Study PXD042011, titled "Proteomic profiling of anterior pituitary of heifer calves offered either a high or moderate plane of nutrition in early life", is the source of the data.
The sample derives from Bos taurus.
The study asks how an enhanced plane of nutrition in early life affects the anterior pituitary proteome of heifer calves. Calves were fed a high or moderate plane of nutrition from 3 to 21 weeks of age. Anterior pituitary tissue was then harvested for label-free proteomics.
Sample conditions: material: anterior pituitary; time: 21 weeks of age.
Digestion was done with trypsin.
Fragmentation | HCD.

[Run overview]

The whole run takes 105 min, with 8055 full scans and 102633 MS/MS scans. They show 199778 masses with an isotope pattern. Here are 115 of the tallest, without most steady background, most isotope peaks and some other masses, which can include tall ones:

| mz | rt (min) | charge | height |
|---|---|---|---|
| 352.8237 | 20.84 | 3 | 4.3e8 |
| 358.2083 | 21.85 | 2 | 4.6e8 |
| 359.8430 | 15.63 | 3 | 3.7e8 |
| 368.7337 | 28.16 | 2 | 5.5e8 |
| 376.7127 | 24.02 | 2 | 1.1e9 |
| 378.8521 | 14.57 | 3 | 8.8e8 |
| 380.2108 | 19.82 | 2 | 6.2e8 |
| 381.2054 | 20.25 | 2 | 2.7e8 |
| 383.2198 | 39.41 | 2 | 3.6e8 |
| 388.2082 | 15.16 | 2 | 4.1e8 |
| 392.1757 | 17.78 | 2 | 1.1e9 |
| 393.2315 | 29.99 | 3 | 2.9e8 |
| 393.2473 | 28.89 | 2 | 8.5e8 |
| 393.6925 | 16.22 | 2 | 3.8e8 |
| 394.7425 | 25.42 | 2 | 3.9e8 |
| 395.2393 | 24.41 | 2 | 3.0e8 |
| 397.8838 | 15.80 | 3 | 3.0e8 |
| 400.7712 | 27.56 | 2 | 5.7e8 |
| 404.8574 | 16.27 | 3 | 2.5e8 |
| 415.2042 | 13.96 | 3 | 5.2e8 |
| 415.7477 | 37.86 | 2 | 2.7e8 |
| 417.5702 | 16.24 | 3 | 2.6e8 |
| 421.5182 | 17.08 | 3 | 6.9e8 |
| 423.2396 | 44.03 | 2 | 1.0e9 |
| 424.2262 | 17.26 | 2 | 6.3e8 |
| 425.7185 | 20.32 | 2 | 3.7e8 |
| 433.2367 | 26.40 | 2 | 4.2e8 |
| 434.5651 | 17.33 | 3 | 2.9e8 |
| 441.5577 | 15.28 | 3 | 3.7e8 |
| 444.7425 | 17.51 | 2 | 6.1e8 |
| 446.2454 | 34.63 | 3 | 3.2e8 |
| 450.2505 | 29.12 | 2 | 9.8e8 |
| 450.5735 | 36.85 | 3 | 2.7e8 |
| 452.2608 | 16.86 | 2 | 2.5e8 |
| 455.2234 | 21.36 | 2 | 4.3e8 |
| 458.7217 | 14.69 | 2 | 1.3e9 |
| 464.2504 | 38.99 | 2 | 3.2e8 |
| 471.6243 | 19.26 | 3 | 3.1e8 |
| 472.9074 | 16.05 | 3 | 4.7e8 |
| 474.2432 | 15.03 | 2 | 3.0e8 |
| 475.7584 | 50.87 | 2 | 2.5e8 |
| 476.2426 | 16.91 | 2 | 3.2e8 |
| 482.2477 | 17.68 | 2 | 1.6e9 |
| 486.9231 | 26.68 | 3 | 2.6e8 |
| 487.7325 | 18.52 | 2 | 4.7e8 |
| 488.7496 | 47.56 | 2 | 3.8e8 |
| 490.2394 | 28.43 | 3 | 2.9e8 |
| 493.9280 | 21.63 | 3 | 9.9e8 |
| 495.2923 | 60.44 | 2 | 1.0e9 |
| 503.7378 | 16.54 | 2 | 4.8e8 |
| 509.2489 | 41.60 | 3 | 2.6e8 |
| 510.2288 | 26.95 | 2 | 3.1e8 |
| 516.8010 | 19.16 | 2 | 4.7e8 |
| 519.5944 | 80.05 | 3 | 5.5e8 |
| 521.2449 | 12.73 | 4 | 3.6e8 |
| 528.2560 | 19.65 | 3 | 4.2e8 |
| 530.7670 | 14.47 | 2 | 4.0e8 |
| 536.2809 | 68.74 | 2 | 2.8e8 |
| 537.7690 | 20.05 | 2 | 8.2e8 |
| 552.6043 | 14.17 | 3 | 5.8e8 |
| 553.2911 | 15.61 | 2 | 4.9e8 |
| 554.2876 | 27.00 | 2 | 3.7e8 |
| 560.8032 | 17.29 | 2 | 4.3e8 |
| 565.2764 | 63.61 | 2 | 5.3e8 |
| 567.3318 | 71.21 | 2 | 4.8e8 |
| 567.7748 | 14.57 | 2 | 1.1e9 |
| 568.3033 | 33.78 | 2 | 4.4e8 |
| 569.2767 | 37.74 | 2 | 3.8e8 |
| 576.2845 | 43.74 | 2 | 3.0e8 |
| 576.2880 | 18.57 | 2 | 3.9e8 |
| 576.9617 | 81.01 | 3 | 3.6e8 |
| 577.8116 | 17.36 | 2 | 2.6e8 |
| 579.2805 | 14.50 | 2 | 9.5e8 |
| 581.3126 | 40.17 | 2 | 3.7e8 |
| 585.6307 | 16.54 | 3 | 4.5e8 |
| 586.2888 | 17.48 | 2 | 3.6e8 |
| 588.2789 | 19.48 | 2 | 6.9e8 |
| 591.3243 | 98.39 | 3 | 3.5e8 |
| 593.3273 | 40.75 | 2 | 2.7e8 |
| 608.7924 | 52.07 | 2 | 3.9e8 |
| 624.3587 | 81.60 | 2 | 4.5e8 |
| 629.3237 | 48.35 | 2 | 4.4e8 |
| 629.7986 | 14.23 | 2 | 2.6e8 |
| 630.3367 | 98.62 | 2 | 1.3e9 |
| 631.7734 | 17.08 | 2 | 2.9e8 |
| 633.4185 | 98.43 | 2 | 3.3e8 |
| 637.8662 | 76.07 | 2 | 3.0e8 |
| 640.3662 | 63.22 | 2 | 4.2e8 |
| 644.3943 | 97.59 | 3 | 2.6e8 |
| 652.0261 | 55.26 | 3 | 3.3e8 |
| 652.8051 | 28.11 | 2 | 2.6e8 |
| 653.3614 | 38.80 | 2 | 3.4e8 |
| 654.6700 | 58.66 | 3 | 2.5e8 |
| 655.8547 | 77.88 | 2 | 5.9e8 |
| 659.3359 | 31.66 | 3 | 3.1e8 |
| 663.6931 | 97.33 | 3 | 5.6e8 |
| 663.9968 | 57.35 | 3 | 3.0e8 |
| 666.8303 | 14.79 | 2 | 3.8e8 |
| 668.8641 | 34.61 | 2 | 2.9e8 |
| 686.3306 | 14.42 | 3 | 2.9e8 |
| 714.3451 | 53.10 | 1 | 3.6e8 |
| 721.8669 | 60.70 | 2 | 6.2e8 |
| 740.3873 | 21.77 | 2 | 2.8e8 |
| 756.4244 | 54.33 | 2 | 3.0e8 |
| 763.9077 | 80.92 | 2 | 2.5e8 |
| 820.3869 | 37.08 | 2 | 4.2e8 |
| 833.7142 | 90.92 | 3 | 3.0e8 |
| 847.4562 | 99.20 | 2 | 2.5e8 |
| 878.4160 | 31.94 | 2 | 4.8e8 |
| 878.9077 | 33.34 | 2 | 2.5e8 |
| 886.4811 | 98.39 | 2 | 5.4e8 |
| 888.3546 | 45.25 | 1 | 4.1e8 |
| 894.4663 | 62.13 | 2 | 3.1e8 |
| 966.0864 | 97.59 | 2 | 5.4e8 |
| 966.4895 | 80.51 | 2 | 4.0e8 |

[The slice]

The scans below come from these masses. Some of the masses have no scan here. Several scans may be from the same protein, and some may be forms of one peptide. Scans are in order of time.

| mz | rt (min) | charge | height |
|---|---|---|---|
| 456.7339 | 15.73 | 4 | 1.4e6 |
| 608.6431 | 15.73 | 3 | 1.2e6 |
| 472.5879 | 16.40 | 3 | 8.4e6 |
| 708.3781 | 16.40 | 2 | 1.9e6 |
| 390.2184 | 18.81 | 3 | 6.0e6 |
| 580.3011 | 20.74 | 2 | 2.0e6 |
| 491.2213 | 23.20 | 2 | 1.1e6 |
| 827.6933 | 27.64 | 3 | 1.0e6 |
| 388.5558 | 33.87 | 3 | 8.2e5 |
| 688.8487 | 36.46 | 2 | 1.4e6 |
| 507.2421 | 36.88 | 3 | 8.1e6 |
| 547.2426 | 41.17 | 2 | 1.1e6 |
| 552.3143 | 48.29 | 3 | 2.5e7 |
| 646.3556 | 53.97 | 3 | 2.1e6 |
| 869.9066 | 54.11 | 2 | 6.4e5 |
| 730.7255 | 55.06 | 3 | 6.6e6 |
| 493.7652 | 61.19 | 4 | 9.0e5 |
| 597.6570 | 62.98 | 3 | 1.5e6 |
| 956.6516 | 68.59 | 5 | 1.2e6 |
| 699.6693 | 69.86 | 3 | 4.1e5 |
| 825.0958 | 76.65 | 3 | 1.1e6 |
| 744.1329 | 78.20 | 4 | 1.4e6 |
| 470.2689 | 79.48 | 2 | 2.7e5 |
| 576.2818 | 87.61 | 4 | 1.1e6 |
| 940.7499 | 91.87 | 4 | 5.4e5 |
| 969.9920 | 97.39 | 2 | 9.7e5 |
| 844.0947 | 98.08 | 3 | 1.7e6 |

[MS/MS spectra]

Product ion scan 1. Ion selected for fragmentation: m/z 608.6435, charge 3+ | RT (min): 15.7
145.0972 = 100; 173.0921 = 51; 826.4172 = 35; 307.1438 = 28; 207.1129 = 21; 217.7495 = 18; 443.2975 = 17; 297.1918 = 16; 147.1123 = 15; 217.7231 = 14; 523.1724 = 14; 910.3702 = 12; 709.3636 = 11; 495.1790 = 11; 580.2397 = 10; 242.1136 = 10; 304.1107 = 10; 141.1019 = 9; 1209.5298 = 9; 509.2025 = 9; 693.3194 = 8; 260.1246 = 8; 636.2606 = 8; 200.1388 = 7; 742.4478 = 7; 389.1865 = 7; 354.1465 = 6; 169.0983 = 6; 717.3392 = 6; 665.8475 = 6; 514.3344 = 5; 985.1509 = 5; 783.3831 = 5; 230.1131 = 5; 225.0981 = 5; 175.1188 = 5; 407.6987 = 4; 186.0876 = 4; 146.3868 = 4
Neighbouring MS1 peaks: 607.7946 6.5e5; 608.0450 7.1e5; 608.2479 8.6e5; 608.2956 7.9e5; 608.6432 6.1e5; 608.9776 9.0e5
Peak annotations: {"y1": 147.11, "y4": 443.30, "y5": 514.33, "y7": 742.45, "y12^2": 665.85, "y13^2": 709.36, "y15^2": 826.42, "b2": 173.09, "b3": 260.12, "b3-H2O": 242.11, "b4-H2O": 389.19, "a2": 145.10, "int AP-CO": 141.10, "int AP": 169.10, "int AK": 200.14, "int PAK": 297.19}
Suggested sequence: TASFSESRTDEVAPAKK
Confidence in the match: 0.99
Protein: ATP-citrate synthase (ACLY, Q32PF2)

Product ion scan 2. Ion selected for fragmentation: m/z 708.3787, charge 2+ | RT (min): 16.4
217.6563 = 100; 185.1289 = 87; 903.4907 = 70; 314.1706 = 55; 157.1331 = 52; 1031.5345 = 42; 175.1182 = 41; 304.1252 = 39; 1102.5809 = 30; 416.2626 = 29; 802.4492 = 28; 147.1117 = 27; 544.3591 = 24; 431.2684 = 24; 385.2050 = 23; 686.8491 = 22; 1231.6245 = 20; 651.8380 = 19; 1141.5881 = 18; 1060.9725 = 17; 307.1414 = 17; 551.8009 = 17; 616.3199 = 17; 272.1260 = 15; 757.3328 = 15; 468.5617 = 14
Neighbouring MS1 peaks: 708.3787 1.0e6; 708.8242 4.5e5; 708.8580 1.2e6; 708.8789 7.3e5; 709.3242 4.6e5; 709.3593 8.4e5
Peak annotations: {"y1": 147.11, "y3": 431.27, "y4": 544.36, "y6": 802.45, "y7": 903.49, "y8": 1031.53, "y9": 1102.58, "y9^2": 551.80, "y10": 1231.62, "y10^2": 616.32, "y11^2": 651.84, "b2": 185.13, "b3": 314.17, "b4": 385.21, "b10": 1141.59, "a2": 157.13, "int AEA": 272.13}
Suggested sequence: LAEAQTEELRQK
Confidence in the match: 0.99
Protein: Diablo IAP-binding mitochondrial protein (DIABLO, A0AAA9T9X9)

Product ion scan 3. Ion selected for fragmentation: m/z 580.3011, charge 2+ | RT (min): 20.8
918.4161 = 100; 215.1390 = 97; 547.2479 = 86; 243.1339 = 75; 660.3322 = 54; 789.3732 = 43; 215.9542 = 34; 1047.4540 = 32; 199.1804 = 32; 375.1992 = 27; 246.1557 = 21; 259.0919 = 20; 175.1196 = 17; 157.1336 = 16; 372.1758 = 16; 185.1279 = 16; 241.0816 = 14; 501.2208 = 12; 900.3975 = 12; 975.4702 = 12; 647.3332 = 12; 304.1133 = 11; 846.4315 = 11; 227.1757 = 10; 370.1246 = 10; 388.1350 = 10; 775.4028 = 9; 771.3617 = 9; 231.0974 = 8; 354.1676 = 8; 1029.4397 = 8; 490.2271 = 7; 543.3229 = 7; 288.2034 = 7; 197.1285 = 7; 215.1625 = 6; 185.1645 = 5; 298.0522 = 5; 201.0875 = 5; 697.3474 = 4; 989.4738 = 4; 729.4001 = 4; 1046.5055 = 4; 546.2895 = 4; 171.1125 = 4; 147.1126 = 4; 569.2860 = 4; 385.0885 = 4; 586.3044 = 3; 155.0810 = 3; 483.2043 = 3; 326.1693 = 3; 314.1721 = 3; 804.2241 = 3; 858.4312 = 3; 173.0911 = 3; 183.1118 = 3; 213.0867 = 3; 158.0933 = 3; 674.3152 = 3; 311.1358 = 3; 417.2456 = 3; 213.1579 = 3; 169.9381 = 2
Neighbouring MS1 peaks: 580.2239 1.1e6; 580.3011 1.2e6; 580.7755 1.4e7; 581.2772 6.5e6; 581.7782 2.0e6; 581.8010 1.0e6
Against scan 2, the neutral mass is about 256.16 Da lighter. Shared peaks include scan 2's b2 and b3. Moved by the same mass: scan 2's y3 to 175.12 (y1 here), y4 to 288.20 (y2 here), y6 to 546.29 (y4 here), y7 to 647.33 (y5 here), y9 to 846.43 (y7 here).
Peak annotations: {"y1": 175.12, "y2": 288.20, "y3": 417.25, "y4": 546.29, "y5": 647.33, "y6": 775.40, "y7": 846.43, "y8": 975.47, "y9": 1046.51, "b2": 185.13, "b3": 314.17, "y1-NH3": 158.09, "a2": 157.13}
Suggested sequence: LAEAQTEELR
Confidence in the match: 0.90
Protein: Diablo IAP-binding mitochondrial protein (DIABLO, A0AAA9T9X9)
Likely interfering peptide: IEEELGDEAR/2 at m/z 580.77, with b2 243.13, y2 246.16, b3 372.18, y3 375.20, y4 490.23, b4 501.22, y5 547.25, y6 660.33, y7 789.37, y8 918.42, y9 1047.45

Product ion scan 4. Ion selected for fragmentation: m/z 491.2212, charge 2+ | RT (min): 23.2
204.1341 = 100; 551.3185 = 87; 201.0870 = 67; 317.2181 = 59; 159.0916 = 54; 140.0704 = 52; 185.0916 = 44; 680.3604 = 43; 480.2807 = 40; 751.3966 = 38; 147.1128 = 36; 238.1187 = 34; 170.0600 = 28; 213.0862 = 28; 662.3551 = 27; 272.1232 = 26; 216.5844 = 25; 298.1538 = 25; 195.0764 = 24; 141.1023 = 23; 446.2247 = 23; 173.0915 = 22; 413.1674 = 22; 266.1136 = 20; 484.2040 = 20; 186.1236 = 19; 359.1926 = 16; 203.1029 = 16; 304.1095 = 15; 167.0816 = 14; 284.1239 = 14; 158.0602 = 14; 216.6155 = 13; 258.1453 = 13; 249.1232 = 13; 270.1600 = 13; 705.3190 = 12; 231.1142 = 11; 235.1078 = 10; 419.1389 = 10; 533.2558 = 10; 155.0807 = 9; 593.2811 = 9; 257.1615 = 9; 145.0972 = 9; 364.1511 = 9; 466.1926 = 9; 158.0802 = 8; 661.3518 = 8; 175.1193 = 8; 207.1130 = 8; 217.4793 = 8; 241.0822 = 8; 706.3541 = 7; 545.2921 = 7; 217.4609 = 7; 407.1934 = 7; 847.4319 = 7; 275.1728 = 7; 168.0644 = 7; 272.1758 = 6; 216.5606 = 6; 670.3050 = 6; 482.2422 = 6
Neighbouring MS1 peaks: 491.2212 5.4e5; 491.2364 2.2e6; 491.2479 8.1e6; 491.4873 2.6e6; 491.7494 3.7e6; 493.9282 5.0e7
Peak annotations: none made
Suggested sequence: no peptide assigned
Part of the spectrum fits: ETAEAYLGK/2 at m/z 491.25, with y1 147.11, y2 204.13, y3 317.22, y4 480.28, y5 551.32, y6 680.36, y7 751.40

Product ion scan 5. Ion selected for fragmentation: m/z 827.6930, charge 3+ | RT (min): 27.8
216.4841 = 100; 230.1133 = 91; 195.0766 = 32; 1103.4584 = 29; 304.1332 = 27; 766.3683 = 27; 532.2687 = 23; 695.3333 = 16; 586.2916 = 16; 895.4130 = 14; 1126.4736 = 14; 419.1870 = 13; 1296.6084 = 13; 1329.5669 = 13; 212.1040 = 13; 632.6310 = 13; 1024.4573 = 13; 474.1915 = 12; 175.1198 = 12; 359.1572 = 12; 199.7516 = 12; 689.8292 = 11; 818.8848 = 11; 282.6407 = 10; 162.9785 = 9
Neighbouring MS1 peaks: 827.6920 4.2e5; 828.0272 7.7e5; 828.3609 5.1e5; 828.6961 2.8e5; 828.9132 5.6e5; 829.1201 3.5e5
Peak annotations: {"y3": 419.19, "y4": 532.27, "y5": 695.33, "y6": 766.37, "y7": 895.41, "y19^2": 1126.47, "b2": 230.11, "b3": 359.16, "b4": 474.19, "b10": 1103.46, "b12": 1329.57, "b2-H2O": 212.10}
Suggested sequence: TQEDGSERAEPEEQEAYLRED
Confidence in the match: 0.98
Protein: Diablo IAP-binding mitochondrial protein (DIABLO, A0AAA9T9X9)

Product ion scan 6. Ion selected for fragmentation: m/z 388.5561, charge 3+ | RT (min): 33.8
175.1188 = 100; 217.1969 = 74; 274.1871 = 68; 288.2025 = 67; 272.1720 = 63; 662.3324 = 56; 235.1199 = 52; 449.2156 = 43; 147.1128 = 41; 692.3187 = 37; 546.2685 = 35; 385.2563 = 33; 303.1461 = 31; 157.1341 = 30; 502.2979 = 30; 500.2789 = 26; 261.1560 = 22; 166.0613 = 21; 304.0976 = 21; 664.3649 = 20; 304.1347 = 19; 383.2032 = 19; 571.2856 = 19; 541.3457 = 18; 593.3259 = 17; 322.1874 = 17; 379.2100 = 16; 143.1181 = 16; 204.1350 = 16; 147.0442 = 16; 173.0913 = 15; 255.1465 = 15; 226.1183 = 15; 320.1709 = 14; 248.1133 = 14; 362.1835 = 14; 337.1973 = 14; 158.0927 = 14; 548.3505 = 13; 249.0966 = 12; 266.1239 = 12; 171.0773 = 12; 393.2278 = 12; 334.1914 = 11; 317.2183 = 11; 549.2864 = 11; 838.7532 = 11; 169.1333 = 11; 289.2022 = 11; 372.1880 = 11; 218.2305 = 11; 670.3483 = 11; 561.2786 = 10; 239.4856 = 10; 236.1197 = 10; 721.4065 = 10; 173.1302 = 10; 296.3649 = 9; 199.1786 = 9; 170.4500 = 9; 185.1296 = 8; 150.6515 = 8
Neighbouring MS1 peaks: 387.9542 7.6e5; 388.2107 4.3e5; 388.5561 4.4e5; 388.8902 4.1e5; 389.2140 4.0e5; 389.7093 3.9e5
Peak annotations: {"y1": 175.12, "y2": 272.17, "y3": 385.26, "y4": 500.28, "y7^2": 393.23, "b2": 266.12, "b3": 379.21, "b6": 664.36, "y1-NH3": 158.09, "y2-NH3": 255.15, "b2-H2O": 248.11, "b2-NH3": 249.10, "b3-NH3": 362.18}
Suggested sequence: QHLLATDIPR
Confidence in the match: 0.99
Protein: small monomeric GTPase (RAB33B, A4FUD7)

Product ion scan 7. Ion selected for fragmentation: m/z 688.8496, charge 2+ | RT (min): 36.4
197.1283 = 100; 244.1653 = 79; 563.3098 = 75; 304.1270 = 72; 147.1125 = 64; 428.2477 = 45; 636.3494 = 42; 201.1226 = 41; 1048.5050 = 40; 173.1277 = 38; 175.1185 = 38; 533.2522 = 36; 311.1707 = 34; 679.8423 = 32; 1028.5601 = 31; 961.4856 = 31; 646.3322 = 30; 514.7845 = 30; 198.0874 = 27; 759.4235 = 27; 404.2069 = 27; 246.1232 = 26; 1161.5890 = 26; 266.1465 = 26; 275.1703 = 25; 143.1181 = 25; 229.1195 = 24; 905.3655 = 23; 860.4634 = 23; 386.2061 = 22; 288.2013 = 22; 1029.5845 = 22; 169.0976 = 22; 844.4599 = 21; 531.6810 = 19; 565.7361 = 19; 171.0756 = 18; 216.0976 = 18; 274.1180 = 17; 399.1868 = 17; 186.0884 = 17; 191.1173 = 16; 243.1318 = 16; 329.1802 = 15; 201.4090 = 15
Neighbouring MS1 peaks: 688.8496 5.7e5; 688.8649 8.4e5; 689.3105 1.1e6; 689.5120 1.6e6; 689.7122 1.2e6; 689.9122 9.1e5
Peak annotations: {"y1": 147.11, "y2": 275.17, "y3": 404.21, "y4": 533.25, "y5": 646.33, "y6": 759.42, "y8": 961.49, "y9": 1048.51, "y10": 1161.59, "b2": 216.10, "b3": 329.18, "y3-H2O": 386.21, "b2-H2O": 198.09, "b3-H2O": 311.17, "b4-NH3": 399.19, "p-H2O^2": 679.84}
Suggested sequence: QSLSSDIIEEQK
Confidence in the match: 0.99
Protein: Ribosyldihydronicotinamide dehydrogenase [quinone] (NQO2, Q3SZT2)

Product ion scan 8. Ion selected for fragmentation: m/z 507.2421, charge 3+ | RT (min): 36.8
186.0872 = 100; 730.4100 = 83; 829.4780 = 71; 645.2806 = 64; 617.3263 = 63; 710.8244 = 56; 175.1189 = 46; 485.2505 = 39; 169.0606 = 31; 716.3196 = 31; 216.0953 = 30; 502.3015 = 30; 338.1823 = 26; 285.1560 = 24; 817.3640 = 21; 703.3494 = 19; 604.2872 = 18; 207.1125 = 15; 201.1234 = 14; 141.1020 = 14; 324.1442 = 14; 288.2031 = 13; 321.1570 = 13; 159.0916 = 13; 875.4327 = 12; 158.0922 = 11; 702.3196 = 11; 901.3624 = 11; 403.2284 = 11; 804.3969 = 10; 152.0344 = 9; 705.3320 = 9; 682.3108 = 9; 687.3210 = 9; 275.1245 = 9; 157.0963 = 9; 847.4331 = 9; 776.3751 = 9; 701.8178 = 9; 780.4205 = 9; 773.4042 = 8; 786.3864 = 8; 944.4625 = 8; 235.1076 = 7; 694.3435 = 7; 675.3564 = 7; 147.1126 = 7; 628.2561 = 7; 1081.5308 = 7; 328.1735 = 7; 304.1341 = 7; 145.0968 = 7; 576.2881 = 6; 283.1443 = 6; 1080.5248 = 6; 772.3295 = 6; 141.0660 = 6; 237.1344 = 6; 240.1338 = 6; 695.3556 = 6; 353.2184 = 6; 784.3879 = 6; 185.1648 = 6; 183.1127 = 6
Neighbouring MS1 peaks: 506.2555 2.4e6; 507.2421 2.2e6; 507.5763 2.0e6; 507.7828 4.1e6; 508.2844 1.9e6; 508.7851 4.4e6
Peak annotations: {"y1": 175.12, "y2": 338.18, "y3": 485.25, "y4": 645.28, "y5": 716.32, "y6": 817.36, "y10^2": 682.31, "y11^2": 710.82, "b2": 157.10, "b6": 703.35, "b7": 804.40, "b8": 875.43, "y1-NH3": 158.09, "y2-NH3": 321.16, "y4-NH3": 628.26, "y11-H2O^2": 701.82, "b7-H2O": 786.39, "a6": 675.36, "int GNR": 328.17, "y11-H2O^2 M+1": 702.32}
Suggested sequence: VGNRFETAC[+57.0215]FYR
Confidence in the match: 0.99
Protein: Glyoxalase domain-containing protein 4 (GLOD4, A0AAF6DM94)

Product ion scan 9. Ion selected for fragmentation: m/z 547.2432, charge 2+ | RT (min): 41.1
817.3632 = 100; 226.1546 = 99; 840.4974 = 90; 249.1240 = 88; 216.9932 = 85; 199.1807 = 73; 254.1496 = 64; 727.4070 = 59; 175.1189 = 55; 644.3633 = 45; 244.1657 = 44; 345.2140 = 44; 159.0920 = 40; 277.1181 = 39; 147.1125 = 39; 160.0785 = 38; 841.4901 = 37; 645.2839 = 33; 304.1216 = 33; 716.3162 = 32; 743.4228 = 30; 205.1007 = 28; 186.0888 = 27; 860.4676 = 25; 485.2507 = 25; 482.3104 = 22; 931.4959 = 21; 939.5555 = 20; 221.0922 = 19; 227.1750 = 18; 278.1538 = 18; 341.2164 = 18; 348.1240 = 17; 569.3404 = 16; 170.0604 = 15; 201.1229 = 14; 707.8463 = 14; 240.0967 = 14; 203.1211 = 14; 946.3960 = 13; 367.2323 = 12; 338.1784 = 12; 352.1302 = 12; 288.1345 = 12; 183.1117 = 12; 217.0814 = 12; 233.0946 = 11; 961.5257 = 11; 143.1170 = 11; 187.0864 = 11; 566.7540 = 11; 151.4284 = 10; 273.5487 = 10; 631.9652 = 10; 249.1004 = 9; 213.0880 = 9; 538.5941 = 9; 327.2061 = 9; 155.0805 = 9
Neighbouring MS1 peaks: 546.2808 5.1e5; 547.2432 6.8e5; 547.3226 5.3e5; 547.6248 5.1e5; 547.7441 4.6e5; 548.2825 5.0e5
Against scan 8, the neutral mass is about 426.23 Da lighter. Recurring here: that scan's y1, y2, y3, y4, y5 and y6. Shifted by that mass: scan 8's b6 to 277.12 (b2 here).
Peak annotations: {"y1": 175.12, "y2": 338.18, "y3": 485.25, "y4": 645.28, "y5": 716.32, "y6": 817.36, "y7": 946.40, "b2": 277.12, "a2": 249.12}
Suggested sequence: FETAC[+57.0215]FYR
Confidence in the match: 0.99
Protein: Glyoxalase domain-containing protein 4 (GLOD4, A0AAF6DM94)

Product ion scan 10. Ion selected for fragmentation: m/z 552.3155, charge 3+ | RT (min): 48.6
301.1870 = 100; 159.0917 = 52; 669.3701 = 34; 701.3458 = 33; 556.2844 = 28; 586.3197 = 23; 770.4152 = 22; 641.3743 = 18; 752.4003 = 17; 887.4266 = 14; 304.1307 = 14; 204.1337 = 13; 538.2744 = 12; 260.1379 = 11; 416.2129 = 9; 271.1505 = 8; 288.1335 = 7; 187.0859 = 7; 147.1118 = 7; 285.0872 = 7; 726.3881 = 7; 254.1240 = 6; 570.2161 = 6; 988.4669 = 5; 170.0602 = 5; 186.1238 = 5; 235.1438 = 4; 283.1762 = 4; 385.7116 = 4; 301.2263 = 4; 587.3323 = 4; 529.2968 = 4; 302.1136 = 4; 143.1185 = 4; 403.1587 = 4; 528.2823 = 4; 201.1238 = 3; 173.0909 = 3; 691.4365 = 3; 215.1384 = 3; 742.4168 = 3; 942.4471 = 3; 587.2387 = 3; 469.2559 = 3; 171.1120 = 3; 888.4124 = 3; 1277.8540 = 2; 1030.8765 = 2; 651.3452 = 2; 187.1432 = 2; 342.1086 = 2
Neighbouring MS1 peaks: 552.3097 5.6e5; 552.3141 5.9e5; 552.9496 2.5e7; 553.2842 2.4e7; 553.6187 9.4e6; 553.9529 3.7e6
Peak annotations: none made
Suggested sequence: not identified
Part of the spectrum fits: NRPTSITWDGLDPGK/3 at m/z 552.95, with y1 147.11, y2 204.13, b2 271.15, y3 301.19, y4 416.21, y5 529.30, b5 556.28, y6 586.32, b6 669.37, y7 701.35, b7 770.42, y8 887.43, y9 988.47

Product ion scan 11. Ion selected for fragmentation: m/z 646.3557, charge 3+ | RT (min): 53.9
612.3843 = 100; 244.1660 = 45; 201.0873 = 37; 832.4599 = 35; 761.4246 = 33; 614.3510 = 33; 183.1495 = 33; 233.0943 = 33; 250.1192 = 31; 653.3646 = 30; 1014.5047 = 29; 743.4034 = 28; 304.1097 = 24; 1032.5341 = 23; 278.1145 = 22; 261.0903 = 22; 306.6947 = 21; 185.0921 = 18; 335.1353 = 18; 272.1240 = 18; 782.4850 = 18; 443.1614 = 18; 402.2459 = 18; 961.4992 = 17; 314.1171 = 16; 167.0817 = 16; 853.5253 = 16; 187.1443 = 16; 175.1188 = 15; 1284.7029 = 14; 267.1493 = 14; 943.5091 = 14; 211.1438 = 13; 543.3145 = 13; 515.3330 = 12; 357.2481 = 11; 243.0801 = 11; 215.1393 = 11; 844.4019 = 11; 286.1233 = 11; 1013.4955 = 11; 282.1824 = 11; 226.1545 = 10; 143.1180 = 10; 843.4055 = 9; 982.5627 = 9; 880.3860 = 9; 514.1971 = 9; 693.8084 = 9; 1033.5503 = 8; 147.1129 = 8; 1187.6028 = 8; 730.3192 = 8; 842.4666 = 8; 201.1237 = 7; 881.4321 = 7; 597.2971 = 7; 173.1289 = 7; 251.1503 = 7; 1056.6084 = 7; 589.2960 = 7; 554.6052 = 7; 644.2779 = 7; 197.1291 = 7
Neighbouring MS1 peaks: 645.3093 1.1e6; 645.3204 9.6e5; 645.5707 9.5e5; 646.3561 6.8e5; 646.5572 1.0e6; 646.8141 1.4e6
Peak annotations: {"y1": 147.11, "y7": 743.40, "y8": 842.47, "y9": 943.51, "y10": 1056.61, "y12": 1284.70, "b2": 211.14, "b3": 282.18, "b7": 653.36, "a2": 183.15}
Suggested sequence: PIAVGSQPMLTVGTTHISK
Confidence in the match: 0.90
Protein: Endoplasmic reticulum lectin (ERLEC1, A0AAA9SSZ3)

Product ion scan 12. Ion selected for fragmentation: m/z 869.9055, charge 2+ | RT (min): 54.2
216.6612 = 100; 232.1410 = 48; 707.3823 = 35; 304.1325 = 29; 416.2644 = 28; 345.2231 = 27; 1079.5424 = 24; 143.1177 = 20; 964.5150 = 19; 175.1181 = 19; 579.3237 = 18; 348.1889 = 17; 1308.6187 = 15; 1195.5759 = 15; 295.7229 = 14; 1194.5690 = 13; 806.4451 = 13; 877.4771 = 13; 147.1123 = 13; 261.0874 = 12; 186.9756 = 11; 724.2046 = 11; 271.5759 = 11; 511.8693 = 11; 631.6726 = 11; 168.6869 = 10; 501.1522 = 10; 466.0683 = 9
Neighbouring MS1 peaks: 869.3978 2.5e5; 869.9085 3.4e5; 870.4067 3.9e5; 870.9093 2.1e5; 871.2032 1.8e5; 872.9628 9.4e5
Peak annotations: {"y1": 175.12, "y2": 232.14, "y3": 345.22, "y4": 416.26, "y5": 579.32, "y6": 707.38, "y7": 806.45, "y8": 877.48, "y9": 964.52, "y10": 1079.54, "y11": 1194.57, "y12": 1308.62, "a2": 143.12, "int ME": 261.09, "int YAI": 348.19, "y11 M+1": 1195.58}
Suggested sequence: LGMENDDSAVQYAIGR
Confidence in the match: 0.99
Protein: Cleavage stimulation factor subunit 1 (CSTF1, A0JN63)

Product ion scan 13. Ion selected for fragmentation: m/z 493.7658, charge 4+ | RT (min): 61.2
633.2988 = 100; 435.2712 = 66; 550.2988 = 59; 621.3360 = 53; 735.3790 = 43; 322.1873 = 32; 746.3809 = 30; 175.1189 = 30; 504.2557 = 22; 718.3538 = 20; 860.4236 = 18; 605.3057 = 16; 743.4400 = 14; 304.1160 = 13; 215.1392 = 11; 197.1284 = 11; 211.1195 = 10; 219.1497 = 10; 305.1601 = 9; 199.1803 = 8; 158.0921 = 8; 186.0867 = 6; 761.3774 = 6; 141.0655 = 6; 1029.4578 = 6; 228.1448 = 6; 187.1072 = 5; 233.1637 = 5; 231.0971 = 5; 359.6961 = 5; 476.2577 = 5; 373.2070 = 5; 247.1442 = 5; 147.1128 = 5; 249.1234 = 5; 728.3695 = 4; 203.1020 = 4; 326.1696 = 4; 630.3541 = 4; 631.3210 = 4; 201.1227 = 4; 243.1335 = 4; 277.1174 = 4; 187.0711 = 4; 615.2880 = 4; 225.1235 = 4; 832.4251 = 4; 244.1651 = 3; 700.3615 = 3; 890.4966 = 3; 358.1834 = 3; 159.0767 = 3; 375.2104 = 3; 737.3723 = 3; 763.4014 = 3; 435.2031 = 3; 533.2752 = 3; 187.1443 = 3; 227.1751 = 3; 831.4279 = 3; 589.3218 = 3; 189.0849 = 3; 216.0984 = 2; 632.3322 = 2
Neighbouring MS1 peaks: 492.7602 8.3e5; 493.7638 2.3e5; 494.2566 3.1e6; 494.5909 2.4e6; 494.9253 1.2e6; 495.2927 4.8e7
Peak annotations: none made
Suggested sequence: unidentified
Part of the spectrum fits: ARFEELNADLFR/3 at m/z 494.26, with y1 175.12, b2 228.14, y2 322.19, y3 435.27, b4 504.26, y4 550.30, y5 621.34, b5 633.30, y6 735.38, b6 746.38, b7 860.42

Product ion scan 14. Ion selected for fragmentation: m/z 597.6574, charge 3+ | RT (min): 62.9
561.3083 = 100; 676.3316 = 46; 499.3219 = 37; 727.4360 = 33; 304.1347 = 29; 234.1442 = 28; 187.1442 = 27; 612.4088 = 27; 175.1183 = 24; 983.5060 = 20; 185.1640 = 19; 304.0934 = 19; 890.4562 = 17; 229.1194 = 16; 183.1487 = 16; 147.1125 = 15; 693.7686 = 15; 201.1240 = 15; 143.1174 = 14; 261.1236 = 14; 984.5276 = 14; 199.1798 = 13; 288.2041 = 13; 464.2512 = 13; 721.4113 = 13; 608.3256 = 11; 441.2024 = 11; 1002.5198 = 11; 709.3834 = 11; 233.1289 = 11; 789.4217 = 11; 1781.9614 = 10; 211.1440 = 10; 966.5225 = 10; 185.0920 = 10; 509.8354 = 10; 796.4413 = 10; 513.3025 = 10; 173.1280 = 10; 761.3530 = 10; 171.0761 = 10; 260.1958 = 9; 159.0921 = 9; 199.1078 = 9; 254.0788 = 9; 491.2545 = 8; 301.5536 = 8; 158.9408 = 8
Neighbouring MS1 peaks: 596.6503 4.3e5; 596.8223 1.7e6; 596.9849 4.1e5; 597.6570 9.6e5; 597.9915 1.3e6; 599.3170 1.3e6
Peak annotations: {"y1": 147.11, "y2": 234.14, "y4": 464.25, "y5": 561.31, "y6": 676.33, "y7": 789.42, "y8": 890.46, "b5": 499.32, "b6": 612.41, "b7": 727.44, "b8-H2O": 796.44, "b10-H2O": 984.53, "int SL-CO": 173.13, "int SL": 201.12, "int ID": 229.12}
Suggested sequence: KGSLLIDSSTIDPMVSK
Confidence in the match: 0.99
Protein: 3-hydroxyisobutyrate dehydrogenase, mitochondrial (HIBADH, Q2HJD7)

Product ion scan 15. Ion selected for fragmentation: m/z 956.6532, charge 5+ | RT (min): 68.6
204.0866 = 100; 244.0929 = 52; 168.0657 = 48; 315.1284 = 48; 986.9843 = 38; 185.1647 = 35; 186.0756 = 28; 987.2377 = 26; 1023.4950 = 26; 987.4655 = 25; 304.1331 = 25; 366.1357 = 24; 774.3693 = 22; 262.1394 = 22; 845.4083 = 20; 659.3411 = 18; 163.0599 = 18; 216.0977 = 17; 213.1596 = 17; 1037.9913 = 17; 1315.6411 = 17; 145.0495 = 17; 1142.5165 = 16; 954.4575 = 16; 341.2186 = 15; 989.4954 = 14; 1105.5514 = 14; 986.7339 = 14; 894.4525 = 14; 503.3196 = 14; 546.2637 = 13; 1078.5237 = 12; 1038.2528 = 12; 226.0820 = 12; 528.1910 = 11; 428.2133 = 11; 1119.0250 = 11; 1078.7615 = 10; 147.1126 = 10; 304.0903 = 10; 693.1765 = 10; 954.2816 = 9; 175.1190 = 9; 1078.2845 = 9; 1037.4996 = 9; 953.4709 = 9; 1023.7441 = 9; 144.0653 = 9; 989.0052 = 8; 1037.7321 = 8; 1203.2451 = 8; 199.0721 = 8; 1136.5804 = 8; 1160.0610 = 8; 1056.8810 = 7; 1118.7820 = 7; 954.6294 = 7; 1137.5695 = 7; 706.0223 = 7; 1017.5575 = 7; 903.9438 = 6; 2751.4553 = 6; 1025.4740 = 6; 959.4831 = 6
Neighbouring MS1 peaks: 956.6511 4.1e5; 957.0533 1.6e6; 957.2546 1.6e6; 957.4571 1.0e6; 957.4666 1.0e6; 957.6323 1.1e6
Peak annotations: {"y1": 175.12, "y4": 546.26, "y5": 659.34, "y6": 774.37, "y7": 845.41, "y9": 1105.55, "b2": 213.16, "b3": 341.22, "b9": 1142.52, "a2": 185.16, "ox HexNAc fragment": 144.07, "ox HexNAc-2H2O": 168.07, "ox HexNAc-H2O": 186.08, "ox HexNAc": 204.09, "ox HexHexNAc": 366.14, "ox Hex2HexNAc": 528.19, "Y1^4": 986.73, "Y2^4": 1037.50, "int VQAE": 428.21, "Y1^4 M+1": 986.98, "Y1^4 M+2": 987.24}
Suggested sequence: LVQAEYWHDPIREDIYRNHSIFLADINQER plus an N-glycan near 1038 Da; its composition is open
Confidence in the match: 0.90
Protein: Palmitoyl-protein thioesterase 1 (PPT1, P45478)

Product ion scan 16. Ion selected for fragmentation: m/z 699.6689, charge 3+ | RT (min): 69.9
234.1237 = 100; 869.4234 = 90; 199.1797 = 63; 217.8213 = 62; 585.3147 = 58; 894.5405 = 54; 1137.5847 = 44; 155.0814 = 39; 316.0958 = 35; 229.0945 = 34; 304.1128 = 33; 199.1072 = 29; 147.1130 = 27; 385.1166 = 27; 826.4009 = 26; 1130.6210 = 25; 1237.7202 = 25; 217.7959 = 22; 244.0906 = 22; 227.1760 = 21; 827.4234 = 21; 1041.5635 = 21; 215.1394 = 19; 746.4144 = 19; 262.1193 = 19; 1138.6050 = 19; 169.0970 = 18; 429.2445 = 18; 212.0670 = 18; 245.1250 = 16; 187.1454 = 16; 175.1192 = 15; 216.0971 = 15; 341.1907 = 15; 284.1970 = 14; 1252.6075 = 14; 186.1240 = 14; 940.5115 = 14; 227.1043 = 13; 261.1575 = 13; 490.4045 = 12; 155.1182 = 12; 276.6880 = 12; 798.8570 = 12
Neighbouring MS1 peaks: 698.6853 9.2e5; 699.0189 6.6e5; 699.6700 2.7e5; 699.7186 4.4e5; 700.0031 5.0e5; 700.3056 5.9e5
Peak annotations: {"y1": 147.11, "y3": 341.19, "y5": 585.31, "y8": 940.51, "y9": 1041.56, "b2": 229.09, "y2-H2O": 186.12, "b2-NH3": 212.07}
Suggested sequence: NNEYGDTVYTIEIPFHGK
Confidence in the match: 0.90
Protein: StAR related lipid transfer domain containing 3 (STARD3, E1BKK4)

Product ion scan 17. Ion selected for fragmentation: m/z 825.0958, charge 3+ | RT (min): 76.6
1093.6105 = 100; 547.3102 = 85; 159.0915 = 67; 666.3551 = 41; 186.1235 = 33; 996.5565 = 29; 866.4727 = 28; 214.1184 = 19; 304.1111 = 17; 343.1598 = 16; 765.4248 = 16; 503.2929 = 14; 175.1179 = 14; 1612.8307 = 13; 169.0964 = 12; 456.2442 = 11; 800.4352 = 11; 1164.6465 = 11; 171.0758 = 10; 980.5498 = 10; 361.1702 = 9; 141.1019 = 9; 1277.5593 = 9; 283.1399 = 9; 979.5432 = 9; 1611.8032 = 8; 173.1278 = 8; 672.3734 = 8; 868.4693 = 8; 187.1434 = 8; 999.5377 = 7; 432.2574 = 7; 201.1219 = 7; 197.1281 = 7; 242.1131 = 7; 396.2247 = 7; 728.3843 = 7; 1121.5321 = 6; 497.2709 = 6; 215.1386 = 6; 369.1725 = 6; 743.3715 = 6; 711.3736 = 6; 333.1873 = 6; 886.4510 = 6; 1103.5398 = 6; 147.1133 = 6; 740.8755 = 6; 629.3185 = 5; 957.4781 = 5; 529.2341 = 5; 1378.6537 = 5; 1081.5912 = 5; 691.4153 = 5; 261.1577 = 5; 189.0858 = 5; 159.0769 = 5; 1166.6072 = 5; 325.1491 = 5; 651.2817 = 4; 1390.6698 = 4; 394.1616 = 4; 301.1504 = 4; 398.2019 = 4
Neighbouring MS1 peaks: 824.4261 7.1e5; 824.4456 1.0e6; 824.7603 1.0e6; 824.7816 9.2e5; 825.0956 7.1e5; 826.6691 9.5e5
Peak annotations: none made
Suggested sequence: not identified
Part of the spectrum fits: STATISGLKPGVDYTITVYAVTGR/3 at m/z 824.11, with y1 175.12, b2 189.09, y3 333.19, b4 361.17, y4 432.26, y5 503.29, y6 666.36, y7 765.42, y8 866.47

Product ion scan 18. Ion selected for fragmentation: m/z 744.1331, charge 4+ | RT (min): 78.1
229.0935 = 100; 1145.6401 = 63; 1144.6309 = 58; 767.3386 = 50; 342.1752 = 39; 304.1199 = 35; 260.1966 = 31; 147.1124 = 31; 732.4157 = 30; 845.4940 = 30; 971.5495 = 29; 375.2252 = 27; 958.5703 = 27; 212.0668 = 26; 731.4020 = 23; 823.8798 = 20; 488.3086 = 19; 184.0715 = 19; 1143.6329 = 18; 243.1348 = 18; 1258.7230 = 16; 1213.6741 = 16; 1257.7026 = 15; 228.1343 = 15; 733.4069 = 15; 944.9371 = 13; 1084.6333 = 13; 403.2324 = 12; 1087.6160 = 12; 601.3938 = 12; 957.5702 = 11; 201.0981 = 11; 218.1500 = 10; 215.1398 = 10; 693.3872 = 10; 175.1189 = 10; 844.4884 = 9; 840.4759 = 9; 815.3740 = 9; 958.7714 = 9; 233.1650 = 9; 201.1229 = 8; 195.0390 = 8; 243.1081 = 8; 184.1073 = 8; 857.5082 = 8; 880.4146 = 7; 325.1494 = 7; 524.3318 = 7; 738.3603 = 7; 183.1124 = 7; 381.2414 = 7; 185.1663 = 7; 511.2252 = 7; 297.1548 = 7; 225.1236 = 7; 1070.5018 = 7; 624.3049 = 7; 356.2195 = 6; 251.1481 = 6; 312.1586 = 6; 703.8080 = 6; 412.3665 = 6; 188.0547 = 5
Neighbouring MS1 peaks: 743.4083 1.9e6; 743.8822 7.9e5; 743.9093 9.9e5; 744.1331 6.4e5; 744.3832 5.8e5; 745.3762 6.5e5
Peak annotations: {"y1": 147.11, "y2": 260.20, "y3": 375.23, "y4": 488.31, "y5": 601.39, "y7": 857.51, "y8": 971.55, "y9": 1084.63, "y10": 1213.67, "b7": 738.36, "b15^2": 767.34, "b16^2": 823.88, "b17^2": 880.41, "b18^2": 944.94, "y6-H2O^2": 356.22, "y7-NH3": 840.48, "b16-NH3^2": 815.37, "a2": 184.11, "int PPSARN[+0.9840]": 624.30}
Suggested sequence: NPPSARN[+0.9840]GGHETDAQILELNQQLLDLK picked at isotope +1
Confidence in the match: 0.65
Could also be: N[+0.9840]PPSARNGGHETDAQILELNQQLLDLK picked at isotope +1 (0.25)
Protein: Microtubule-associated protein RP/EB family member 3 (MAPRE3, A0AAF6DLX7)

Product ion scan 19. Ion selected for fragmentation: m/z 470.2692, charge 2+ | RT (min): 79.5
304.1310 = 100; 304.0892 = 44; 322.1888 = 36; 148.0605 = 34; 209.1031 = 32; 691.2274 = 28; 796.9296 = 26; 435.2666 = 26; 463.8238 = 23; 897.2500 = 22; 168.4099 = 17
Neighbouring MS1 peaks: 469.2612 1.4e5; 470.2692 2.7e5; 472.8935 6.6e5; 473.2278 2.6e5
Peak annotations: {"y1": 148.06, "b2": 209.10, "b3": 322.19, "b4": 435.27}
Suggested sequence: AHIIPFLE
Confidence in the match: 0.99
Protein: Palmitoyl-protein thioesterase 1 (PPT1, P45478)

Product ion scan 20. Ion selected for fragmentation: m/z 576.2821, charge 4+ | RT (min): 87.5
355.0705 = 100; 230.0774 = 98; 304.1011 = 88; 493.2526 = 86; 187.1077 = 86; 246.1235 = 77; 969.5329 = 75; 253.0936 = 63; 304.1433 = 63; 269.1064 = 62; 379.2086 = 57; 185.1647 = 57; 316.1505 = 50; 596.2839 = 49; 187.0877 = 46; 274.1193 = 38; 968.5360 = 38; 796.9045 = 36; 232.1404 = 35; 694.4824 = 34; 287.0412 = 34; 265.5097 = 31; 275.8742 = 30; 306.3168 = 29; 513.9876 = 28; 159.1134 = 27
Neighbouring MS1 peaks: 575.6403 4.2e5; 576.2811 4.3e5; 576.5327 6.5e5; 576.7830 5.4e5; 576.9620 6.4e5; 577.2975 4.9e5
Peak annotations: {"y2": 232.14, "y3": 379.21, "y4": 493.25, "b5": 596.28, "a2": 185.16}
Suggested sequence: VIMHDPFAMRPFFGYNFGR
Confidence in the match: 0.60
Protein: Phosphoenolpyruvate carboxykinase [GTP], mitochondrial (PCK2, F1MDS3), if the peptide is right

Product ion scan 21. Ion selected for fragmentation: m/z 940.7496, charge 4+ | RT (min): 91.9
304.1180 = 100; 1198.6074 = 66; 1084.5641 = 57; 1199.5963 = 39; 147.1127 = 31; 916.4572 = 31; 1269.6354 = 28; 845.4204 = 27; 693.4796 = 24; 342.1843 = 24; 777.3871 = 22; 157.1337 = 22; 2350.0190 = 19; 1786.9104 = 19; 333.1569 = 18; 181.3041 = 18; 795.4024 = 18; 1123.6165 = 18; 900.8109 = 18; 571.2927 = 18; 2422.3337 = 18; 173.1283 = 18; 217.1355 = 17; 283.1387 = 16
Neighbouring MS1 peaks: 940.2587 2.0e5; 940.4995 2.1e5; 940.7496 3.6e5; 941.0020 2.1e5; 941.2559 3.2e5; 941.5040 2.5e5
Peak annotations: {"y1": 147.11, "y7": 845.42, "y8": 916.46, "y10": 1084.56, "y11^2": 571.29, "y12": 1198.61, "y13": 1269.64, "int AGGP": 283.14}
Suggested sequence: QVHLVSPLTTYMVPRPEEVSLLAGGPAAQQIEAEK picked at isotope +1
Confidence in the match: 0.60
Protein: Lipid scramblase CLPTM1L (CLPTM1L, A2VE61), if the peptide is right

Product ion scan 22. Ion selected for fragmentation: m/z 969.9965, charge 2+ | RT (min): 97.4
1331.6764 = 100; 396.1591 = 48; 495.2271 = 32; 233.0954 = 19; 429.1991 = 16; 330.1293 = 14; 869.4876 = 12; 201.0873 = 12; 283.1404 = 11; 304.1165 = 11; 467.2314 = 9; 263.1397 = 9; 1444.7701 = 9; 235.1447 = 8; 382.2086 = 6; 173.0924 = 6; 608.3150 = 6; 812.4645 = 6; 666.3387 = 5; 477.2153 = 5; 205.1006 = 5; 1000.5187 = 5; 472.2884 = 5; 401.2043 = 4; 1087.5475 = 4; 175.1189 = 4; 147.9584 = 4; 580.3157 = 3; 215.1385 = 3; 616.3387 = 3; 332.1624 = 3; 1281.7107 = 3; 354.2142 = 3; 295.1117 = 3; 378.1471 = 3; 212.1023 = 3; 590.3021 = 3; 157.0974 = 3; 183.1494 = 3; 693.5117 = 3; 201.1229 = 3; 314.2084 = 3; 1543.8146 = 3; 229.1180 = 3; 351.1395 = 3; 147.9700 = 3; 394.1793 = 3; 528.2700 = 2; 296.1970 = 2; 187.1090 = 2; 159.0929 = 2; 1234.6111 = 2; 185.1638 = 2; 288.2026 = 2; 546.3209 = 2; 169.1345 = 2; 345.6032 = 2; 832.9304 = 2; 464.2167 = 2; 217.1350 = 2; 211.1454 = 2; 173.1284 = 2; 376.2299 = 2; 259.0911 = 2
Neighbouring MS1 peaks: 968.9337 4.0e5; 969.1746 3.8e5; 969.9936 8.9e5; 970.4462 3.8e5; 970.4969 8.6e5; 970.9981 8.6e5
Peak annotations: {"y1": 175.12, "y4": 472.29, "y6": 616.34, "y8": 812.46, "y9": 869.49, "y10": 1000.52, "y11": 1087.55, "y12": 1234.61, "y13": 1331.68, "y13^2": 666.34, "y14": 1444.77, "y15": 1543.81, "b2": 233.10, "b3": 396.16, "b4": 495.23, "b5": 608.32, "b3-H2O": 378.15, "b4-H2O": 477.22, "b5-H2O": 590.30, "a2": 205.10, "a4": 467.23, "a5": 580.32, "int VG": 157.10, "int LS-CO": 173.13, "int IP-CO": 183.15, "int LS": 201.12, "int IP": 211.15, "int YV-CO": 235.14, "int YV": 263.14, "int MY": 295.11, "int PFS": 332.16, "int MYV": 394.18}
Suggested sequence: TMYVIPFSMGPVGSPLSR
Confidence in the match: 0.99
Protein: Phosphoenolpyruvate carboxykinase [GTP], mitochondrial (PCK2, F1MDS3)

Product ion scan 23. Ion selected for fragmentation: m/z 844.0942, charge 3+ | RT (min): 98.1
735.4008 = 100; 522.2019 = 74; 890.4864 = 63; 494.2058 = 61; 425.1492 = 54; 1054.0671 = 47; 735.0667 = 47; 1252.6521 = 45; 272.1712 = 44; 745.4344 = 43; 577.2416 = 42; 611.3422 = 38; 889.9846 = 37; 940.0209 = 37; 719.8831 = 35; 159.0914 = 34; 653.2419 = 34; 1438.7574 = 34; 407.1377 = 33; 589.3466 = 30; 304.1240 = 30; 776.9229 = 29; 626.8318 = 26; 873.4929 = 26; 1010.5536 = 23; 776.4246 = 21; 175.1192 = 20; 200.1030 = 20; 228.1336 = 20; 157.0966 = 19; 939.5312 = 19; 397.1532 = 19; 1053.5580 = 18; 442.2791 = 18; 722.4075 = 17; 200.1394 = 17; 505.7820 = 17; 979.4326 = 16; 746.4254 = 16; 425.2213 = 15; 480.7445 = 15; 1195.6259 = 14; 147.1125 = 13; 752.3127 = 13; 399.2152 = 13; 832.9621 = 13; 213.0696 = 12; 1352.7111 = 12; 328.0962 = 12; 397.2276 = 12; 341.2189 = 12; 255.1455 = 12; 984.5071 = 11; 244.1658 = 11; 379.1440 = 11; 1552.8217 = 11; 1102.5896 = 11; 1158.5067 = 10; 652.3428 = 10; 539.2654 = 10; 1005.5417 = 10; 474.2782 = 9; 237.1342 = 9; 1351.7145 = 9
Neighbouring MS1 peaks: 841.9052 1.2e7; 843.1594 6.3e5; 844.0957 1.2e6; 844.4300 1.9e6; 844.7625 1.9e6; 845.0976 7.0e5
Peak annotations: {"y1": 175.12, "y2": 272.17, "y4": 442.28, "y5": 589.35, "y7": 745.43, "y8": 873.49, "y9": 1010.55, "y9^2": 505.78, "y11": 1195.63, "y12": 1252.65, "y12^2": 626.83, "y13": 1351.71, "y14": 1438.76, "y14^2": 719.88, "y15^2": 776.42, "y16^2": 832.96, "y17^2": 889.98, "y18^2": 939.53, "y20^2": 1053.56, "y21^3": 735.07, "b3": 328.10, "b4": 425.15, "b5": 522.20, "b6": 653.24, "b7": 752.31, "b9": 979.43, "y2-NH3": 255.15, "b4-H2O": 407.14, "a2": 213.07, "a4": 397.15, "a5": 494.21, "int VG": 157.10, "int NL-CO": 200.14, "int NL": 228.13, "int NLI": 341.22, "int PPMV": 425.22, "int PPMVN": 539.27, "y21^3 M+1": 735.40, "y15^2 M+1": 776.92, "y17^2 M+1": 890.49, "y13 M+1": 1352.71}
Suggested sequence: C[+39.9949]PSPPMVNLISVGGQHQGVFGLPR
Confidence in the match: 0.70
Protein: Palmitoyl-protein thioesterase 1 (PPT1, P45478), if the peptide is right

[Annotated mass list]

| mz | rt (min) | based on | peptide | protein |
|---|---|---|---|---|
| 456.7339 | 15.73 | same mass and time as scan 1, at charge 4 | TASFSESRTDEVAPAKK | ACLY |
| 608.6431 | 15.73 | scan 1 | TASFSESRTDEVAPAKK | ACLY |
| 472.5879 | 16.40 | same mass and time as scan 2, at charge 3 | LAEAQTEELRQK | DIABLO |
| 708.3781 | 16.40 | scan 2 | LAEAQTEELRQK | DIABLO |
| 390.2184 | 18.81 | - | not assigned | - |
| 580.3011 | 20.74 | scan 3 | LAEAQTEELR | DIABLO |
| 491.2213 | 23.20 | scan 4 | not assigned | - |
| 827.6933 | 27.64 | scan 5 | TQEDGSERAEPEEQEAYLRED | DIABLO |
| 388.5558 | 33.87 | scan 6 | QHLLATDIPR | RAB33B |
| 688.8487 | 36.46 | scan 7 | QSLSSDIIEEQK | NQO2 |
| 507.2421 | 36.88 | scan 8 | VGNRFETAC[+57.0215]FYR | GLOD4 |
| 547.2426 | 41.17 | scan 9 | FETAC[+57.0215]FYR | GLOD4 |
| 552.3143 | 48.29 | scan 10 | not assigned | - |
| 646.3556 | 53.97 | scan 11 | PIAVGSQPMLTVGTTHISK | ERLEC1 |
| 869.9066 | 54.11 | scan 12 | LGMENDDSAVQYAIGR | CSTF1 |
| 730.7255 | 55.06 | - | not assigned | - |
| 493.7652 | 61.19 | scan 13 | not assigned | - |
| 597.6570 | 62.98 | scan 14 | KGSLLIDSSTIDPMVSK | HIBADH |
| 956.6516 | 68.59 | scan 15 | LVQAEYWHDPIREDIYRNHSIFLADINQER, glycosylated (about 1038 Da of glycan, composition uncertain) | PPT1 |
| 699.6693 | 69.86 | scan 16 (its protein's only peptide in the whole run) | NNEYGDTVYTIEIPFHGK | STARD3 (rests on one peptide) |
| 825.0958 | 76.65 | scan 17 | not assigned | - |
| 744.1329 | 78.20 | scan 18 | NPPSARN[+0.9840]GGHETDAQILELNQQLLDLK picked at isotope +1 (uncertain) | MAPRE3 |
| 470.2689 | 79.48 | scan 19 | AHIIPFLE | PPT1 |
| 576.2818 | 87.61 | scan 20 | VIMHDPFAMRPFFGYNFGR (uncertain) | PCK2, if the peptide is right |
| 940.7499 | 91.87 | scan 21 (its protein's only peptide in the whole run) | QVHLVSPLTTYMVPRPEEVSLLAGGPAAQQIEAEK picked at isotope +1 (uncertain) | CLPTM1L, if the peptide is right (rests on one peptide) |
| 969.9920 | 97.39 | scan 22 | TMYVIPFSMGPVGSPLSR | PCK2 |
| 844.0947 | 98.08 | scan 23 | C[+39.9949]PSPPMVNLISVGGQHQGVFGLPR (uncertain) | PPT1, if the peptide is right |

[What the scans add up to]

- Scans 2, 3 and 5: 3 peptides of Diablo IAP-binding mitochondrial protein (DIABLO, A0AAA9T9X9). These scans cover residues 254-286 of its 286 residues.
- Scans 8 and 9: 2 peptides of Glyoxalase domain-containing protein 4 (GLOD4, A0AAF6DM94). These scans cover residues 13-24 of its 339 residues.
- Scans 15 and 19: 2 peptides of Palmitoyl-protein thioesterase 1 (PPT1, P45478). These scans cover residues 180-209 and 299-306 of its 306 residues. Scan 23 may belong here too.